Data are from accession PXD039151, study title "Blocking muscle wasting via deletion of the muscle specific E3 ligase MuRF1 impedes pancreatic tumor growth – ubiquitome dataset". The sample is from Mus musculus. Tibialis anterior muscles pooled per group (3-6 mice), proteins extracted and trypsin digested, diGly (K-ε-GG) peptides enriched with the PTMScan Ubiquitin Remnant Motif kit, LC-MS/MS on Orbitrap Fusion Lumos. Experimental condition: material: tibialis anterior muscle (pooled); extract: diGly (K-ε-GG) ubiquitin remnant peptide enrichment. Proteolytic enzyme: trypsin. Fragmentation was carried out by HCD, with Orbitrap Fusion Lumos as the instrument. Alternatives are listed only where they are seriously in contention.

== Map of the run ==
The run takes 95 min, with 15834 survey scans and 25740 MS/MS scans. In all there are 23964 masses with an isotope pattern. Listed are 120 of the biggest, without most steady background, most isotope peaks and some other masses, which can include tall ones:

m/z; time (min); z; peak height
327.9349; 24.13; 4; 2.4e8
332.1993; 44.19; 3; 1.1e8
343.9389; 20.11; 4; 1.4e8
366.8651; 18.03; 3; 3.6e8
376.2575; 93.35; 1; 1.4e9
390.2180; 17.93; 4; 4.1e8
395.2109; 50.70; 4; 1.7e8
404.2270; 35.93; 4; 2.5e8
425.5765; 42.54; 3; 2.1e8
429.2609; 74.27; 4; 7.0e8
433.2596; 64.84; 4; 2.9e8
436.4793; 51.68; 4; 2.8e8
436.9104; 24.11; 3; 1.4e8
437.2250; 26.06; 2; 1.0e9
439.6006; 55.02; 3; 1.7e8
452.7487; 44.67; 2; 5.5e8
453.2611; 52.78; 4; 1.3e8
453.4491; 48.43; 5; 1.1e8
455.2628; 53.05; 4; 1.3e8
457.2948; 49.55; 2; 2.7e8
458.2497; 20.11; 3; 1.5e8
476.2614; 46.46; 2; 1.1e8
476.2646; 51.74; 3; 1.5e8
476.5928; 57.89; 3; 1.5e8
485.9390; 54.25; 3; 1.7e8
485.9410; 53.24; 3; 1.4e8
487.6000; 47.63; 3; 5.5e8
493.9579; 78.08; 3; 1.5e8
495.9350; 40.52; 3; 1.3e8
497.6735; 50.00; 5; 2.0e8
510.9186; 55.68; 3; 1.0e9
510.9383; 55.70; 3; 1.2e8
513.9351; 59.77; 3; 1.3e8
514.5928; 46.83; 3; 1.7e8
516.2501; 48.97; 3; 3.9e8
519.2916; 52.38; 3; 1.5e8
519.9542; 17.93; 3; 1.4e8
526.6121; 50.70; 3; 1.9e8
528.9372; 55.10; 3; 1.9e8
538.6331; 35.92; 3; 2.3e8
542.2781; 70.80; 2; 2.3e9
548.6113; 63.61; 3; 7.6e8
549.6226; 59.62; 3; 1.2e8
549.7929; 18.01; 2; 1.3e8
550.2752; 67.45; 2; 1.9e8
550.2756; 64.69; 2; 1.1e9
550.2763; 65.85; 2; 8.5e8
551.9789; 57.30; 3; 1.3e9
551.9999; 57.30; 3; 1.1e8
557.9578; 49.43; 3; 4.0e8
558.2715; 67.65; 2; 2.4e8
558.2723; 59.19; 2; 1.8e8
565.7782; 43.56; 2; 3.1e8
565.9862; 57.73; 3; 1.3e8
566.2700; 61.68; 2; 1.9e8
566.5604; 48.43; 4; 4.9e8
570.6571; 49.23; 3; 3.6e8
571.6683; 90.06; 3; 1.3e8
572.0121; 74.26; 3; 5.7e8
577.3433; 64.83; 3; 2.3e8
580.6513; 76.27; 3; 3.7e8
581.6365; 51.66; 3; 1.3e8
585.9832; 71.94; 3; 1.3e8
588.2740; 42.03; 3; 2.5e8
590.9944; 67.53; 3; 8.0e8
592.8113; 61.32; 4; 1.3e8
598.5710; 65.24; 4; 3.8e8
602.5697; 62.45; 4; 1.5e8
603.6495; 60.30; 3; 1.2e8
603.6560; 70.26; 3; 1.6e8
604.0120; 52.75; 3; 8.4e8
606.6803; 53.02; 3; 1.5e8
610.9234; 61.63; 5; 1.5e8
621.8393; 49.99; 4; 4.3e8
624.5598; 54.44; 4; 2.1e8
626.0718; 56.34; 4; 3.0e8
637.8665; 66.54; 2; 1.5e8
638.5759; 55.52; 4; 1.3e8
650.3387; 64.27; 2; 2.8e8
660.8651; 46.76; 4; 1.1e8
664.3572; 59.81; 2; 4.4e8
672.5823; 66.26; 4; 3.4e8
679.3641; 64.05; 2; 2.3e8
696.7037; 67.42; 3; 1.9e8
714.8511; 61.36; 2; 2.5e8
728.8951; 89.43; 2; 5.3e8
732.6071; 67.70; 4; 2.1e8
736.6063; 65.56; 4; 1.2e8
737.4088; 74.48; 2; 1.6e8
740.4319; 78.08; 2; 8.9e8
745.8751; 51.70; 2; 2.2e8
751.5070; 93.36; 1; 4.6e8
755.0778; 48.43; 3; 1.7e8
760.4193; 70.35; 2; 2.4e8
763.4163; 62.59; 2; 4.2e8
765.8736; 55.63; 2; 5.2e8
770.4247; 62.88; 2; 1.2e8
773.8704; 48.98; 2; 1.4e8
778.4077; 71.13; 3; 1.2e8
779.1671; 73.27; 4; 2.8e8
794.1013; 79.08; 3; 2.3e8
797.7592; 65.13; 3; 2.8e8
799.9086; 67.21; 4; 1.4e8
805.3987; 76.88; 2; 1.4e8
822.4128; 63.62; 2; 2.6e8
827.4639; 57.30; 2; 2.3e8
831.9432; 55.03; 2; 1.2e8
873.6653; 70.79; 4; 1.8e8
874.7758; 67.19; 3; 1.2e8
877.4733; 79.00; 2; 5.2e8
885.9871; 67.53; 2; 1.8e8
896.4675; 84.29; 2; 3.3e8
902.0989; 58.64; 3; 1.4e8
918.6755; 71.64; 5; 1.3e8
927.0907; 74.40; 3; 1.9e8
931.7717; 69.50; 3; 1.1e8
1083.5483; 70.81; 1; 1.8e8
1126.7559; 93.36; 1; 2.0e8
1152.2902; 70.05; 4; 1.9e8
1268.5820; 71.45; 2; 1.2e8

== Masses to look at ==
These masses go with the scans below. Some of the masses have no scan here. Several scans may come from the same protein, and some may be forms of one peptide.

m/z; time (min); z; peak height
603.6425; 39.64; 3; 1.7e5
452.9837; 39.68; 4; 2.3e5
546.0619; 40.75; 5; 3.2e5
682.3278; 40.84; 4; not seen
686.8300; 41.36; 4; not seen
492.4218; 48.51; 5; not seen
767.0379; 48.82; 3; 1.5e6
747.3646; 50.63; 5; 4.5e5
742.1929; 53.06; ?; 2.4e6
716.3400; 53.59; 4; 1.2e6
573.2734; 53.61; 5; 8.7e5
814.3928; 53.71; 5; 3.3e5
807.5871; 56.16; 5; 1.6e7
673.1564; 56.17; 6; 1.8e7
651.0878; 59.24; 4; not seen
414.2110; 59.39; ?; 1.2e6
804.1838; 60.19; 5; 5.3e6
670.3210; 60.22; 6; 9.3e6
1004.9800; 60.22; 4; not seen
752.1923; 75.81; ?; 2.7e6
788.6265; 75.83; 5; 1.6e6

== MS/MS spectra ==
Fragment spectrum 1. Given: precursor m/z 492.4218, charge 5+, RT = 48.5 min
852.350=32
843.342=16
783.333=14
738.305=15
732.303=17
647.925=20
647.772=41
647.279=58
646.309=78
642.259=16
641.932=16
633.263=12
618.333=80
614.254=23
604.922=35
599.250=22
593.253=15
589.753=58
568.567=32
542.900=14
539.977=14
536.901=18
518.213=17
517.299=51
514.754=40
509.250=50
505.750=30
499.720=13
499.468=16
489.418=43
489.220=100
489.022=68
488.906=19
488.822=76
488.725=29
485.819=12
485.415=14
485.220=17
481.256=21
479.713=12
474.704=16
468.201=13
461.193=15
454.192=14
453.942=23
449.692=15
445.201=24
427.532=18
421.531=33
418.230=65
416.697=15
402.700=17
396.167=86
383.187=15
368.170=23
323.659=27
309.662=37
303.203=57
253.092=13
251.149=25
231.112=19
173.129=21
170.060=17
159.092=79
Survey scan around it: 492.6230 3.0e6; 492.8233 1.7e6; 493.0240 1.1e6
Best hit: [-17.0265]-QFHLHWGSSDDHGSEHTVDGVK
Estimated confidence: 0.99
Peaks accounted for: 303.203 is y3 | 418.230 is y4 | 517.299 is y5 | 514.754 is y10 2+ | 427.532 is y12 3+ | 542.900 is y16 3+ | 604.922 is y17 3+ | 396.167 is b3 | 509.250 is b4 | 646.309 is b5 | 323.659 is b5 2+ | 416.697 is b6 2+ | 445.201 is b7 2+ | 488.725 is b8 2+ | 589.753 is b10 2+ | 647.279 is b11 2+ | 852.350 is b15 2+ | 568.567 is b15 3+ | 614.254 is b16 3+ | 647.925 is b17 3+ | 738.305 is b20 3+ | 505.750 is y10-H2O 2+ | 479.713 is b8-H2O 2+ | 843.342 is b15-H2O 2+ | 231.112 is a2 | 368.170 is a3 | 481.256 is a4 | 488.822 is parent-H2O 5+ | 489.022 is parent-NH3 5+ | 251.149 is int HL | 253.092 is int DH | 468.201 is int HWGS | 159.092 is imm. W | 489.220 is parent-NH3 5+ iso1 | 489.418 is parent-NH3 5+ iso2

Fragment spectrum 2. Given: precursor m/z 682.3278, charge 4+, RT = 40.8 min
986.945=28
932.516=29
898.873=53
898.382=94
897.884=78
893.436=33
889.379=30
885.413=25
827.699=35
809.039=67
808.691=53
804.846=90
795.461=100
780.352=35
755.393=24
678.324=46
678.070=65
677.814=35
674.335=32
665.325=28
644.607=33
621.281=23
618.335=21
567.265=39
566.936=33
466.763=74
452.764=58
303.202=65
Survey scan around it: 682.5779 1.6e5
Best hit: LRQFHLHWGSSD[-18.0106]DHGSEHTVDGVK
Estimated confidence: 0.10
Lower-ranked matches: LRQFHLHWGSSDD[-18.0106]HGSEHTVDGVK [0.10]; LRQFHLHWGS[-18.0106]SDDHGSEHTVDGVK [0.05]; LRQFHLHWGSS[-18.0106]DDHGSEHTVDGVK [0.05]
Peaks accounted for, taking the likeliest candidate: 303.202 is y3 | 618.335 is y6 | 755.393 is y7 | 804.846 is y16 2+ | 897.884 is y17 2+ | 644.607 is y18 3+ | 795.461 is b6 | 932.516 is b7 | 466.763 is b7 2+ | 566.936 is b14 3+ | 808.691 is b21 3+ | 827.699 is b22 3+ | 889.379 is y17-NH3 2+ | 677.814 is parent-H2O 4+ | 678.070 is parent-NH3 4+ | 678.324 is parent-NH3 4+ iso1 | 898.382 is y17 2+ iso1

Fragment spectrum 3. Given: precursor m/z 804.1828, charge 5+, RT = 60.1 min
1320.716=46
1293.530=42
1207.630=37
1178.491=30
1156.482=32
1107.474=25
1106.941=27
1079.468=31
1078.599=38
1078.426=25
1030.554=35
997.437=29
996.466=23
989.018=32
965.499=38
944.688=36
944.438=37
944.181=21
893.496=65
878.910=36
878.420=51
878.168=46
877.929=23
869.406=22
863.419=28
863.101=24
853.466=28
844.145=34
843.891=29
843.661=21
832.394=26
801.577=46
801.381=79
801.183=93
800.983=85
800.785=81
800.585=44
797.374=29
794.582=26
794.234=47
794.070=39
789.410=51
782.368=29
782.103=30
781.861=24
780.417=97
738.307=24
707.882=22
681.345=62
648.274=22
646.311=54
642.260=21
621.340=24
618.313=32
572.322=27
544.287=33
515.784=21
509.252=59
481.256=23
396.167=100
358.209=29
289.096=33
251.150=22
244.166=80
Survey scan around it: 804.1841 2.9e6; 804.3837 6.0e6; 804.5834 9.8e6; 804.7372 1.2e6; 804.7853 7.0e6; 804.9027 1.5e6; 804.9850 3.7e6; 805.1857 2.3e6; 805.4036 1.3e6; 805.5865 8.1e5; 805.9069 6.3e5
Against scan 1, the neutral mass is about 1558.81 Da heavier. The peaks in common include that scan's b3, b4, b5 and b20 3+.
Best hit: [-17.0265]-QFHLHWGSSDDHGSEHTVDGVKYAAELHLVHWNPK
Estimated confidence: 0.99
Peaks accounted for: 244.166 is y2 | 358.209 is y3 | 544.287 is y4 | 681.345 is y5 | 780.417 is y6 | 893.496 is y7 | 1030.554 is y8 | 515.784 is y8 2+ | 572.322 is y9 2+ | 707.882 is y12 2+ | 789.410 is y13 2+ | 853.466 is y14 2+ | 621.340 is y16 3+ | 989.018 is y17 2+ | 863.101 is y23 3+ | 396.167 is b3 | 509.252 is b4 | 646.311 is b5 | 832.394 is b6 | 1178.491 is b10 | 1293.530 is b11 | 1106.941 is b20 2+ | 738.307 is b20 3+ | 1156.482 is b21 2+ | 996.466 is b27 3+ | 481.256 is a4 | 618.313 is a5 | 800.585 is parent-H2O 5+ | 800.785 is parent-NH3 5+ | 251.150 is int HL | 800.983 is parent-NH3 5+ iso1 | 801.183 is parent-NH3 5+ iso2 | 801.381 is parent-NH3 5+ iso3

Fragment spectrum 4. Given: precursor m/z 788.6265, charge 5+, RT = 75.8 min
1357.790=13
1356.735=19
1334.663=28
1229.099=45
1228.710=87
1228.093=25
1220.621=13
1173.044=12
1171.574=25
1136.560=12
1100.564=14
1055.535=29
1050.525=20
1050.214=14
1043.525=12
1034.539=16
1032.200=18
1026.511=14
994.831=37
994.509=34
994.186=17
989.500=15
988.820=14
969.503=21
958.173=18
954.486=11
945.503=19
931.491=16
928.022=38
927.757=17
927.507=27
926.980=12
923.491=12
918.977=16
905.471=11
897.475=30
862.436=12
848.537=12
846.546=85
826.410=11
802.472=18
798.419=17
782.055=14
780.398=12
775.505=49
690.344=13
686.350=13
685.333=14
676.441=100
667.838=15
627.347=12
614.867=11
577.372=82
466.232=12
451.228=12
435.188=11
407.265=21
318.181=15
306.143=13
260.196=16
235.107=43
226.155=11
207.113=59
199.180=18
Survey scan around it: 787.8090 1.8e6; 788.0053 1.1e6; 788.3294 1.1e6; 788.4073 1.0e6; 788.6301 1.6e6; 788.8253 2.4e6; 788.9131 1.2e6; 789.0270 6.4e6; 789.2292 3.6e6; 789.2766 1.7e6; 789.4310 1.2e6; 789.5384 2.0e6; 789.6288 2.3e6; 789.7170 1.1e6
Best hit: YAAELHLVHWNPKYNTFGEALKQPDGIAVVGIFLK
Estimated confidence: 0.99
Peaks accounted for: 260.196 is y2 | 407.265 is y3 | 577.372 is y5 | 676.441 is y6 | 775.505 is y7 | 846.546 is y8 | 1228.710 is y12 | 614.867 is y12 2+ | 928.022 is y18 2+ | 235.107 is b2 | 306.143 is b3 | 435.188 is b4 | 685.333 is b6 | 798.419 is b7 | 897.475 is b8 | 1034.539 is b9 | 1220.621 is b10 | 1334.663 is b11 | 667.838 is b11 2+ | 780.398 is b13 2+ | 918.977 is b15 2+ | 969.503 is b16 2+ | 1171.574 is b20 2+ | 1228.093 is b21 2+ | 1055.535 is b28 3+ | 207.113 is a2 | 226.155 is int PK | 318.181 is int GIF | 451.228 is int AELH

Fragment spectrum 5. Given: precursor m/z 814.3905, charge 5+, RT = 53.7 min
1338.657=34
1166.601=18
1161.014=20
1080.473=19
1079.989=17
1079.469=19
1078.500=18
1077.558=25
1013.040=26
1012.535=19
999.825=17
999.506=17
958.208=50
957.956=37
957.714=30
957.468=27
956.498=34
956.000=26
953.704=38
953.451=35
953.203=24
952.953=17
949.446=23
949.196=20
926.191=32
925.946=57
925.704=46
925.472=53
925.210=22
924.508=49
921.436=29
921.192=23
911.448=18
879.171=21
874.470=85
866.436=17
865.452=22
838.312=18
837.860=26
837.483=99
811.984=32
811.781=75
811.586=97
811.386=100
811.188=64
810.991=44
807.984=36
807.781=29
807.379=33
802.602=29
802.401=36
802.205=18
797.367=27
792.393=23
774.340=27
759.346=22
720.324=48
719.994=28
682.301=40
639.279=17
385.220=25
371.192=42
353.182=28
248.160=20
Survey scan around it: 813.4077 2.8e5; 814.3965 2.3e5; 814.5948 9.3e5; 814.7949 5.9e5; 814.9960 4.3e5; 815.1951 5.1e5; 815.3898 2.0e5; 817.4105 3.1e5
Best hit: [+42.0106]-AKEWGYASHNGPDHWHELYPIAKGDNQSPIELHTK
Estimated confidence: 0.90
Peaks accounted for: 248.160 is y2 | 385.220 is y3 | 837.483 is y7 | 924.508 is y8 | 1166.601 is y10 | 1338.657 is y12 | 874.470 is y16 2+ | 956.000 is y17 2+ | 1012.535 is y18 2+ | 999.506 is y26 3+ | 371.192 is b3 | 639.279 is b16 3+ | 682.301 is b17 3+ | 1079.469 is b18 2+ | 719.994 is b18 3+ | 1161.014 is b19 2+ | 774.340 is b19 3+ | 865.452 is y16-H2O 2+ | 353.182 is b3-H2O | 759.346 is b6-H2O | 810.991 is parent-NH3 5+ | 720.324 is b18 3+ iso1 | 811.188 is parent-NH3 5+ iso1 | 811.386 is parent-NH3 5+ iso2 | 811.586 is parent-NH3 5+ iso3 | 956.498 is y17 2+ iso1 | 1013.040 is y18 2+ iso1

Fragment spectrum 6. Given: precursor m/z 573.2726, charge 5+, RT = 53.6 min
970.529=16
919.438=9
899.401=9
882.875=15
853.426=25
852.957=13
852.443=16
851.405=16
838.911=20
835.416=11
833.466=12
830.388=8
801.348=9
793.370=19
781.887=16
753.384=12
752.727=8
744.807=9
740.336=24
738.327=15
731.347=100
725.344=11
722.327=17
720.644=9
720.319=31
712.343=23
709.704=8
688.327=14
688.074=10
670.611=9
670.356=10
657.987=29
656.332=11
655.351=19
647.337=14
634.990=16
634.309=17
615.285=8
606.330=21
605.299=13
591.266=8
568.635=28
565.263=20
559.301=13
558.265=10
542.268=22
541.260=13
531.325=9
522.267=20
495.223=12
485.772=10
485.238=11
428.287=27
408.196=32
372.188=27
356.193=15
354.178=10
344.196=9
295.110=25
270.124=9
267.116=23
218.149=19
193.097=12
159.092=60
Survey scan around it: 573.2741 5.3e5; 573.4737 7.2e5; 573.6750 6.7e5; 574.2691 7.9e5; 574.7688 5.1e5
Best hit: [+42.0106]-AK[+114.0429]EWGYASHNGPDHWHELYPIAK
Estimated confidence: 0.99
Peaks accounted for: 218.149 is y2 | 428.287 is y4 | 833.466 is y7 | 970.529 is y8 | 485.772 is y8 2+ | 647.337 is y10 2+ | 753.384 is y12 2+ | 781.887 is y13 2+ | 838.911 is y14 2+ | 605.299 is y15 3+ | 634.309 is y16 3+ | 657.987 is y17 3+ | 712.343 is y18 3+ | 731.347 is y19 3+ | 793.370 is y20 3+ | 356.193 is b2 | 485.238 is b3 | 720.319 is b17 3+ | 830.388 is y14-NH3 2+ | 344.196 is int K[+114.0429]E-CO | 354.178 is int K[+114.0429]E-H2O | 372.188 is int K[+114.0429]E | 558.265 is int K[+114.0429]EW | 615.285 is int K[+114.0429]EWG | 159.092 is imm. W

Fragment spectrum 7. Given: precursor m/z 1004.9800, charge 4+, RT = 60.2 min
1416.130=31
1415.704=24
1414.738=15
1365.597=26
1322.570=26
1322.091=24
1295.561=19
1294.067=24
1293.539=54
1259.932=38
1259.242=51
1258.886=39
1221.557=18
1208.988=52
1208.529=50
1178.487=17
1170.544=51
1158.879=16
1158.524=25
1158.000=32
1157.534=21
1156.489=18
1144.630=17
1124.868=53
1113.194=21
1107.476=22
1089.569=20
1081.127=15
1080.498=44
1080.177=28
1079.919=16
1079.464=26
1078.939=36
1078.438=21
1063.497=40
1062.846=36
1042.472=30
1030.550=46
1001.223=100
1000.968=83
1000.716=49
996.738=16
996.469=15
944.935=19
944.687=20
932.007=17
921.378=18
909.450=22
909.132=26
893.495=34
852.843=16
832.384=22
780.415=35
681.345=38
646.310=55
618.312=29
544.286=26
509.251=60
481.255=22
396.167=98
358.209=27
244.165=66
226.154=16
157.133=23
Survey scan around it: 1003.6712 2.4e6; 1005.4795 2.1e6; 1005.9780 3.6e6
The same neutral mass as scan 3, at another charge and at about the same time. Shared peaks include that scan's b21 2+, y2, y3, y4, y5, y6, y7 and y8.
Best hit: [-17.0265]-QFHLHWGSSDDHGSEHTVDGVKYAAELHLVHWNPK
Estimated confidence: 0.90
Peaks accounted for: 244.165 is y2 | 358.209 is y3 | 544.286 is y4 | 681.345 is y5 | 780.415 is y6 | 893.495 is y7 | 1030.550 is y8 | 1414.738 is y12 | 396.167 is b3 | 509.251 is b4 | 646.310 is b5 | 832.384 is b6 | 1178.487 is b10 | 1293.539 is b11 | 1078.438 is b19 2+ | 1156.489 is b21 2+ | 1158.524 is b31 3+ | 226.154 is y2-H2O | 481.255 is a4 | 618.312 is a5 | 1000.716 is parent-NH3 4+ | 1000.968 is parent-NH3 4+ iso1 | 1001.223 is parent-NH3 4+ iso2 | 1078.939 is b19 2+ iso1

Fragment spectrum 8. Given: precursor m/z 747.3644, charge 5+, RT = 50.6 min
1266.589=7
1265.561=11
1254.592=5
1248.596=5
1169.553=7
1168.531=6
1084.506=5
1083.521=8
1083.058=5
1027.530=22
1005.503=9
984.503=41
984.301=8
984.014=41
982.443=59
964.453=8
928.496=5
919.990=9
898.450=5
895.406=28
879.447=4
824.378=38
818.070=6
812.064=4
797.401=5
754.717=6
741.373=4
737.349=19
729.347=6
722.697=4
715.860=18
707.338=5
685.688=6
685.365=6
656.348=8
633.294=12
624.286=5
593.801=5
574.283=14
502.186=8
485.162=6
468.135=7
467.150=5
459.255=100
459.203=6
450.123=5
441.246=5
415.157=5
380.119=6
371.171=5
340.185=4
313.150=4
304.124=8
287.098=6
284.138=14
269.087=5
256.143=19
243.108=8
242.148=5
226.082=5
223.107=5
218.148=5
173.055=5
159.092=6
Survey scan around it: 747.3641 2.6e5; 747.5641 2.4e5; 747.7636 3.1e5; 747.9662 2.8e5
Best hit: GDNQSPIELHTK[+114.0429]DIKHDPSLQPWSASYDPGSAK
Estimated confidence: 0.45
Lower-ranked matches: GDNQSPIELHTKDIK[+114.0429]HDPSLQPWSASYDPGSAK [0.40]
Peaks accounted for, taking the likeliest candidate: 218.148 is y2 | 459.255 is y5 | 574.283 is y6 | 737.349 is y7 | 824.378 is y8 | 895.406 is y9 | 982.443 is y10 | 1168.531 is y11 | 1265.561 is y12 | 633.294 is y12 2+ | 173.055 is b2 | 287.098 is b3 | 415.157 is b4 | 502.186 is b5 | 441.246 is y5-H2O | 624.286 is y12-H2O 2+ | 1083.521 is y20-H2O 2+ | 269.087 is b3-H2O | 485.162 is b5-NH3 | 242.148 is int LQ | 243.108 is int NQ | 256.143 is int PW-CO | 284.138 is int PW | 313.150 is int QSP | 340.185 is int PIE | 371.171 is int PWS | 159.092 is imm. W

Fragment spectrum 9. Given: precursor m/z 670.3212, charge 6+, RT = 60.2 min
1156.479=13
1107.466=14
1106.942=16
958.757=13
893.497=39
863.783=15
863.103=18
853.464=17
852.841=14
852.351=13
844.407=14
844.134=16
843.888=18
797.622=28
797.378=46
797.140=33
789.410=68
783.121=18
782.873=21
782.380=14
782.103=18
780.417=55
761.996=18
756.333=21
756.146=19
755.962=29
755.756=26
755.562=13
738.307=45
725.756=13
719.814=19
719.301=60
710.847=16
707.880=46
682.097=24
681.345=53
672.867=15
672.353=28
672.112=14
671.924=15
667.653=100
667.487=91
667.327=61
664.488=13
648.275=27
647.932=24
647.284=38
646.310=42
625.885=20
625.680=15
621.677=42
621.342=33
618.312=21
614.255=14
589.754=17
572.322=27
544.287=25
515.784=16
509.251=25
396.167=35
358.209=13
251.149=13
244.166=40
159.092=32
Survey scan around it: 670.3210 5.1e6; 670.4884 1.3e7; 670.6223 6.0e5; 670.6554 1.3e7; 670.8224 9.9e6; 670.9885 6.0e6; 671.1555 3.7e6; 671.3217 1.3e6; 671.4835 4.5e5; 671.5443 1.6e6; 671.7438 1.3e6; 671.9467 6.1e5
Same neutral mass as scan 3, in a different charge state and at about the same time. Shared peaks include that scan's y7, y8 2+, y9 2+, y12 2+, y13 2+, y14 2+, y16 3+ and y23 3+.
Best hit: [-17.0265]-QFHLHWGSSDDHGSEHTVDGVKYAAELHLVHWNPK
Estimated confidence: 0.99
Peaks accounted for: 244.166 is y2 | 358.209 is y3 | 544.287 is y4 | 681.345 is y5 | 780.417 is y6 | 893.497 is y7 | 515.784 is y8 2+ | 572.322 is y9 2+ | 672.353 is y11 2+ | 707.880 is y12 2+ | 789.410 is y13 2+ | 853.464 is y14 2+ | 621.342 is y16 3+ | 863.103 is y23 3+ | 396.167 is b3 | 509.251 is b4 | 646.310 is b5 | 589.754 is b10 2+ | 852.351 is b15 2+ | 614.255 is b16 3+ | 647.932 is b17 3+ | 719.301 is b19 3+ | 1106.942 is b20 2+ | 738.307 is b20 3+ | 1156.479 is b21 2+ | 958.757 is b26 3+ | 618.312 is a5 | 667.327 is parent-H2O 6+ | 667.487 is parent-NH3 6+ | 251.149 is int HL | 159.092 is imm. W | 621.677 is y16 3+ iso1 | 667.653 is parent-NH3 6+ iso1

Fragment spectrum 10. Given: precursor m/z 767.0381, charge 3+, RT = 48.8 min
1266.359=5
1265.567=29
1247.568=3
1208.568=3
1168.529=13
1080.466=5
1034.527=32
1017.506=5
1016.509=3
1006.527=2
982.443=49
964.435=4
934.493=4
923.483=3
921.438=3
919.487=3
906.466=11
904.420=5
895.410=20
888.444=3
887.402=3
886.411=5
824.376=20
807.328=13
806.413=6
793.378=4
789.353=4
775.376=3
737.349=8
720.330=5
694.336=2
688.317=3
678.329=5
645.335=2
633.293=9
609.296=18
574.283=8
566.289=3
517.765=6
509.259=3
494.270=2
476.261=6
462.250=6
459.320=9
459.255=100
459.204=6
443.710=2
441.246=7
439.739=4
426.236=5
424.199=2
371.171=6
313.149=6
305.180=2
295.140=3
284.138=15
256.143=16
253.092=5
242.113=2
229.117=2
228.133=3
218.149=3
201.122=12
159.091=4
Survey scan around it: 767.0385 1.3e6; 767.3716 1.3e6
Best hit: DIKHDPSLQPWSASYDPGSAK
Estimated confidence: 0.99
Peaks accounted for: 218.149 is y2 | 305.180 is y3 | 459.255 is y5 | 574.283 is y6 | 737.349 is y7 | 824.376 is y8 | 895.410 is y9 | 982.443 is y10 | 1168.529 is y11 | 1265.567 is y12 | 633.293 is y12 2+ | 229.117 is b2 | 494.270 is b4 | 609.296 is b5 | 793.378 is b7 | 906.466 is b8 | 1034.527 is b9 | 517.765 is b9 2+ | 566.289 is b10 2+ | 441.246 is y5-H2O | 964.435 is y10-H2O | 1247.568 is y12-H2O | 688.317 is y13-H2O 2+ | 476.261 is b4-H2O | 775.376 is b7-H2O | 888.444 is b8-H2O | 1016.509 is b9-H2O | 1017.506 is b9-NH3 | 509.259 is b9-NH3 2+ | 694.336 is b12-NH3 2+ | 201.122 is a2 | 1006.527 is a9 | 242.113 is int PGS | 253.092 is int HD | 256.143 is int PW-CO | 284.138 is int PW | 313.149 is int PGSA | 371.171 is int PWS | 426.236 is int PSLQ | 159.091 is imm. W

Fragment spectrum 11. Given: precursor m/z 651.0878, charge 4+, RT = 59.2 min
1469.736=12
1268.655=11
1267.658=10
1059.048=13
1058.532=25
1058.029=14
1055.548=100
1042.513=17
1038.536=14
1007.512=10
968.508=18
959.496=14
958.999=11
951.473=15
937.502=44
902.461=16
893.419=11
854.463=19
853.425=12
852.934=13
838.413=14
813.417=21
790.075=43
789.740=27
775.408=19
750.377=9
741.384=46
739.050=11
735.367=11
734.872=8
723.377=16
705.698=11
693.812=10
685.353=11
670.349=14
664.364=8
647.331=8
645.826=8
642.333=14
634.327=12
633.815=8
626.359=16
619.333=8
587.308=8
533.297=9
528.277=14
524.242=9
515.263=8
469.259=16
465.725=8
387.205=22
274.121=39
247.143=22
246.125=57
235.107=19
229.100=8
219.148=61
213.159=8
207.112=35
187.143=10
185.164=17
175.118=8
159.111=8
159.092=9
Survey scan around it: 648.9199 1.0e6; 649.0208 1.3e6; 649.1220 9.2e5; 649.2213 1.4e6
Best hit: YAAELHLVHWNPKYNTFGEALK
Estimated confidence: 0.85
Peaks accounted for: 664.364 is y6 | 1042.513 is y9 | 1267.658 is y11 | 634.327 is y11 2+ | 852.934 is y14 2+ | 902.461 is y15 2+ | 958.999 is y16 2+ | 685.353 is y17 3+ | 789.740 is y20 3+ | 813.417 is y21 3+ | 235.107 is b2 | 647.331 is y6-NH3 | 853.425 is b14-NH3 2+ | 207.112 is a2 | 159.092 is imm. W | 790.075 is y20 3+ iso1 | 959.496 is y16 2+ iso1 | 1268.655 is y11 iso1

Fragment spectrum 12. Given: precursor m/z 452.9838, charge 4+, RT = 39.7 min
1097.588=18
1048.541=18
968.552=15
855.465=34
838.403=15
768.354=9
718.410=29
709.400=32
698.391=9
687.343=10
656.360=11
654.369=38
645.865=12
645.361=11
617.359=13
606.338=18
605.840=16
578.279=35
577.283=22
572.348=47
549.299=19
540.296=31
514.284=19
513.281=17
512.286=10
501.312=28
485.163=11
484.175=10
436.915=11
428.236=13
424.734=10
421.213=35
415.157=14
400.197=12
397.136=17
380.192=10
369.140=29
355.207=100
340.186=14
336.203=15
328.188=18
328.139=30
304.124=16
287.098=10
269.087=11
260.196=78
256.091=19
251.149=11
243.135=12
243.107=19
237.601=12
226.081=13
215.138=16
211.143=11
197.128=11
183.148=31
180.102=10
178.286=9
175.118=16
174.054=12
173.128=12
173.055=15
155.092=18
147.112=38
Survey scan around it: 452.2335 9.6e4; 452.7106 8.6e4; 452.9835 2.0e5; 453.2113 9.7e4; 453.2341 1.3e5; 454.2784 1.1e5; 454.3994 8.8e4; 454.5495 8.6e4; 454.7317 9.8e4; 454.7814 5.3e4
Best hit: GDNQSPIELHTK[+114.0429]DIK
Estimated confidence: 0.99
Peaks accounted for: 147.112 is y1 | 260.196 is y2 | 617.359 is y4 | 718.410 is y5 | 855.465 is y6 | 428.236 is y6 2+ | 968.552 is y7 | 1097.588 is y8 | 549.299 is y8 2+ | 605.840 is y9 2+ | 654.369 is y10 2+ | 173.055 is b2 | 287.098 is b3 | 415.157 is b4 | 540.296 is y8-H2O 2+ | 645.361 is y10-H2O 2+ | 269.087 is b3-H2O | 484.175 is b5-H2O | 485.163 is b5-NH3 | 340.186 is int PIE | 380.192 is int ELH | 606.338 is y9 2+ iso1 | 645.865 is y10-H2O 2+ iso1

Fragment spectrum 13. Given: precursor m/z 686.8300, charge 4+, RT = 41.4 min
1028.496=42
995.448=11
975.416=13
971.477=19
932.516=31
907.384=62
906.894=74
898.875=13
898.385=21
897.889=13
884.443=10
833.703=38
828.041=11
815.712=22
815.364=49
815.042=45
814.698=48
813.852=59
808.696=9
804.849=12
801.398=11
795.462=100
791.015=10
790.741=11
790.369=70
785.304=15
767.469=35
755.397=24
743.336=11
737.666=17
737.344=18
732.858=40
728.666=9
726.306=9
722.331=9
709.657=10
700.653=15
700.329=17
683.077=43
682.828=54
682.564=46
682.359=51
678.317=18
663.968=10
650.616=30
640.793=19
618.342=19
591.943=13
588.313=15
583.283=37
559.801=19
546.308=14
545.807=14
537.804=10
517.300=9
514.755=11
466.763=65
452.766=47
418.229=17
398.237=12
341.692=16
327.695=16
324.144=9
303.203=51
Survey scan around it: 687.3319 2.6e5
Relative to scan 1, the neutral mass is about 286.22 Da heavier. The peaks in common include scan 1's y3, y4, y5 and y10 2+. Moved by the same mass, divided by the ion's charge: that scan's b4 to 795.462 (b6 here), b5 to 932.516 (b7 here), b5 2+ to 466.763 (b7 2+ here), b6 2+ to 559.801 (b8 2+ here), b7 2+ to 588.313 (b9 2+ here).
Best hit: LRQFHLHWGSSDDHGSEHTVDGVK
Estimated confidence: 0.99
Peaks accounted for: 303.203 is y3 | 418.229 is y4 | 517.300 is y5 | 618.342 is y6 | 755.397 is y7 | 884.443 is y8 | 971.477 is y9 | 1028.496 is y10 | 514.755 is y10 2+ | 583.283 is y11 2+ | 640.793 is y12 2+ | 813.852 is y16 2+ | 906.894 is y17 2+ | 975.416 is y18 2+ | 650.616 is y18 3+ | 341.692 is b5 2+ | 795.462 is b6 | 398.237 is b6 2+ | 932.516 is b7 | 466.763 is b7 2+ | 559.801 is b8 2+ | 588.313 is b9 2+ | 732.858 is b12 2+ | 790.369 is b13 2+ | 591.943 is b15 3+ | 995.448 is b17 2+ | 663.968 is b17 3+ | 709.657 is b18 3+ | 743.336 is b19 3+ | 814.698 is b21 3+ | 833.703 is b22 3+ | 804.849 is y16-H2O 2+ | 897.889 is y17-H2O 2+ | 898.385 is y17-NH3 2+ | 767.469 is a6 | 682.564 is parent-NH3 4+ | 324.144 is int HW

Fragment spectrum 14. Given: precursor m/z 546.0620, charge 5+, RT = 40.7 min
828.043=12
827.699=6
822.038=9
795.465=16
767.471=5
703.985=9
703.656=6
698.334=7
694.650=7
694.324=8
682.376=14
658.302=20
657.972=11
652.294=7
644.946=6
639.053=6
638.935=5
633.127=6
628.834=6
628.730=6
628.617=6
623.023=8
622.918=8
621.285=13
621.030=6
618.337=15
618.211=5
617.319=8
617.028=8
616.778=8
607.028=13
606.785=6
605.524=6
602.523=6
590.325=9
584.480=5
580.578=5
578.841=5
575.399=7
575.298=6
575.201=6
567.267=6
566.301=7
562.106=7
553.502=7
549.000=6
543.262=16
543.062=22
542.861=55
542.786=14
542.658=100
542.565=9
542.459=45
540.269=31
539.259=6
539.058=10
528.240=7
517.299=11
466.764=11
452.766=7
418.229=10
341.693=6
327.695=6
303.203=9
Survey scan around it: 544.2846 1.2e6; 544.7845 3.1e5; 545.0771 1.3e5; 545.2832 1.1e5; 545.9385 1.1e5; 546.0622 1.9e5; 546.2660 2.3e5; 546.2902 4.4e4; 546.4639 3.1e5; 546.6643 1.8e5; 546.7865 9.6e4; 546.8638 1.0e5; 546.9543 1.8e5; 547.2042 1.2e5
Best hit: LRQFHLHWGSSD[-18.0106]DHGSEHTVDGVK
Estimated confidence: 0.10
Lower-ranked matches: LRQFHLHWGSSDD[-18.0106]HGSEHTVDGVK [0.10]; LRQFHLHWGS[-18.0106]SDDHGSEHTVDGVK [0.05]; LRQFHLHWGSS[-18.0106]DDHGSEHTVDGVK [0.05]
Peaks accounted for, taking the likeliest candidate: 303.203 is y3 | 418.229 is y4 | 517.299 is y5 | 618.337 is y6 | 682.376 is b5 | 341.693 is b5 2+ | 795.465 is b6 | 466.764 is b7 2+ | 657.972 is b17 3+ | 703.656 is b18 3+ | 827.699 is b22 3+ | 767.471 is a6 | 542.459 is parent-H2O 5+ | 542.658 is parent-NH3 5+ | 542.861 is parent-NH3 5+ iso1 | 543.062 is parent-NH3 5+ iso2 | 543.262 is parent-NH3 5+ iso3 | 658.302 is b17 3+ iso1 | 703.985 is b18 3+ iso1

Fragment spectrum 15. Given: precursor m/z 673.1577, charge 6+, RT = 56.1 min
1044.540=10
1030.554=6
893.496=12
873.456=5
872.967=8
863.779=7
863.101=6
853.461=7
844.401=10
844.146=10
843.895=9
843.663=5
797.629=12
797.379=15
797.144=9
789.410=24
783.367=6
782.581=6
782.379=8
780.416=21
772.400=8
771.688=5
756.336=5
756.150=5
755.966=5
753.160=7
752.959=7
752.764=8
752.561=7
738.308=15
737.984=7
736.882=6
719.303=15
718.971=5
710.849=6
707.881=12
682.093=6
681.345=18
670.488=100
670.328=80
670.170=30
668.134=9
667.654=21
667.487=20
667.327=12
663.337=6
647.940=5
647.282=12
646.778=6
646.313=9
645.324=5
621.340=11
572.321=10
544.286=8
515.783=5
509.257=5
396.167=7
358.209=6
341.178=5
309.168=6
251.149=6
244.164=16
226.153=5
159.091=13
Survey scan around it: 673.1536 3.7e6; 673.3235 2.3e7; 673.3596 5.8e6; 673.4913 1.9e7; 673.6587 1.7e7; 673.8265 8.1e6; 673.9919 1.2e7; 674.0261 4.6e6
Compared with scan 7, this peptide measures about 17.01 Da heavier. Shared peaks include scan 7's y2, y3, y4, y5, y6, y7 and y8. Shifted by that mass: that scan's b5 to 663.337.
Best hit: QFHLHWGSSDDHGSEHTVDGVKYAAELHLVHWNPK
Estimated confidence: 0.90
Peaks accounted for: 244.164 is y2 | 358.209 is y3 | 544.286 is y4 | 681.345 is y5 | 341.178 is y5 2+ | 780.416 is y6 | 893.496 is y7 | 1030.554 is y8 | 515.783 is y8 2+ | 572.321 is y9 2+ | 707.881 is y12 2+ | 789.410 is y13 2+ | 853.461 is y14 2+ | 621.340 is y16 3+ | 863.101 is y23 3+ | 663.337 is b5 | 226.153 is y2-H2O | 396.167 is b3-NH3 | 509.257 is b4-NH3 | 645.324 is b5-H2O | 646.313 is b5-NH3 | 646.778 is b11-H2O 2+ | 670.328 is parent-NH3 6+ | 159.091 is imm. W

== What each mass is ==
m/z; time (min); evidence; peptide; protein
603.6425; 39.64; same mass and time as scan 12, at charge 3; GDNQSPIELHTK[+114.0429]DIK; Ca3
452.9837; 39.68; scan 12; GDNQSPIELHTK[+114.0429]DIK; Ca3
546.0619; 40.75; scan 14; LRQFHLHWGSSD[-18.0106]DHGSEHTVDGVK (only a guess); Ca3, if the peptide is right
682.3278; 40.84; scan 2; LRQFHLHWGSSD[-18.0106]DHGSEHTVDGVK (only a guess); Ca3, if the peptide is right
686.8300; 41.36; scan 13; LRQFHLHWGSSDDHGSEHTVDGVK; Ca3
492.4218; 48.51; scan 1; [-17.0265]-QFHLHWGSSDDHGSEHTVDGVK; Ca3
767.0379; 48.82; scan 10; DIKHDPSLQPWSASYDPGSAK; Ca3
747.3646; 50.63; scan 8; GDNQSPIELHTK[+114.0429]DIKHDPSLQPWSASYDPGSAK (site uncertain); Ca3
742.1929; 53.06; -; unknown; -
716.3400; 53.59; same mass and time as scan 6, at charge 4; [+42.0106]-AK[+114.0429]EWGYASHNGPDHWHELYPIAK; Ca3
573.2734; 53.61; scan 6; [+42.0106]-AK[+114.0429]EWGYASHNGPDHWHELYPIAK; Ca3
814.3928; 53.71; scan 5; [+42.0106]-AKEWGYASHNGPDHWHELYPIAKGDNQSPIELHTK; Ca3
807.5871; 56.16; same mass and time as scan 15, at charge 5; QFHLHWGSSDDHGSEHTVDGVKYAAELHLVHWNPK; Ca3
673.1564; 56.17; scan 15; QFHLHWGSSDDHGSEHTVDGVKYAAELHLVHWNPK; Ca3
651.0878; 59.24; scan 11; YAAELHLVHWNPKYNTFGEALK; Ca3
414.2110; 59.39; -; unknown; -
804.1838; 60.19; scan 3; [-17.0265]-QFHLHWGSSDDHGSEHTVDGVKYAAELHLVHWNPK; Ca3
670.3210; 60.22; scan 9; [-17.0265]-QFHLHWGSSDDHGSEHTVDGVKYAAELHLVHWNPK; Ca3
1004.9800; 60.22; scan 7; [-17.0265]-QFHLHWGSSDDHGSEHTVDGVKYAAELHLVHWNPK; Ca3
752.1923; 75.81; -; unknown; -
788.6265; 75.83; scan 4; YAAELHLVHWNPKYNTFGEALKQPDGIAVVGIFLK; Ca3

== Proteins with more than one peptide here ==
- Scans 1, 3, 4, 5, 6, 7, 8, 9, 10, 11, 12, 13 and 15: 10 peptides of Carbonic anhydrase 3 (Ca3, P16015). These scans cover residues 2-57 and 90-148 of its 260 residues. Scans 2 and 14 may belong here too.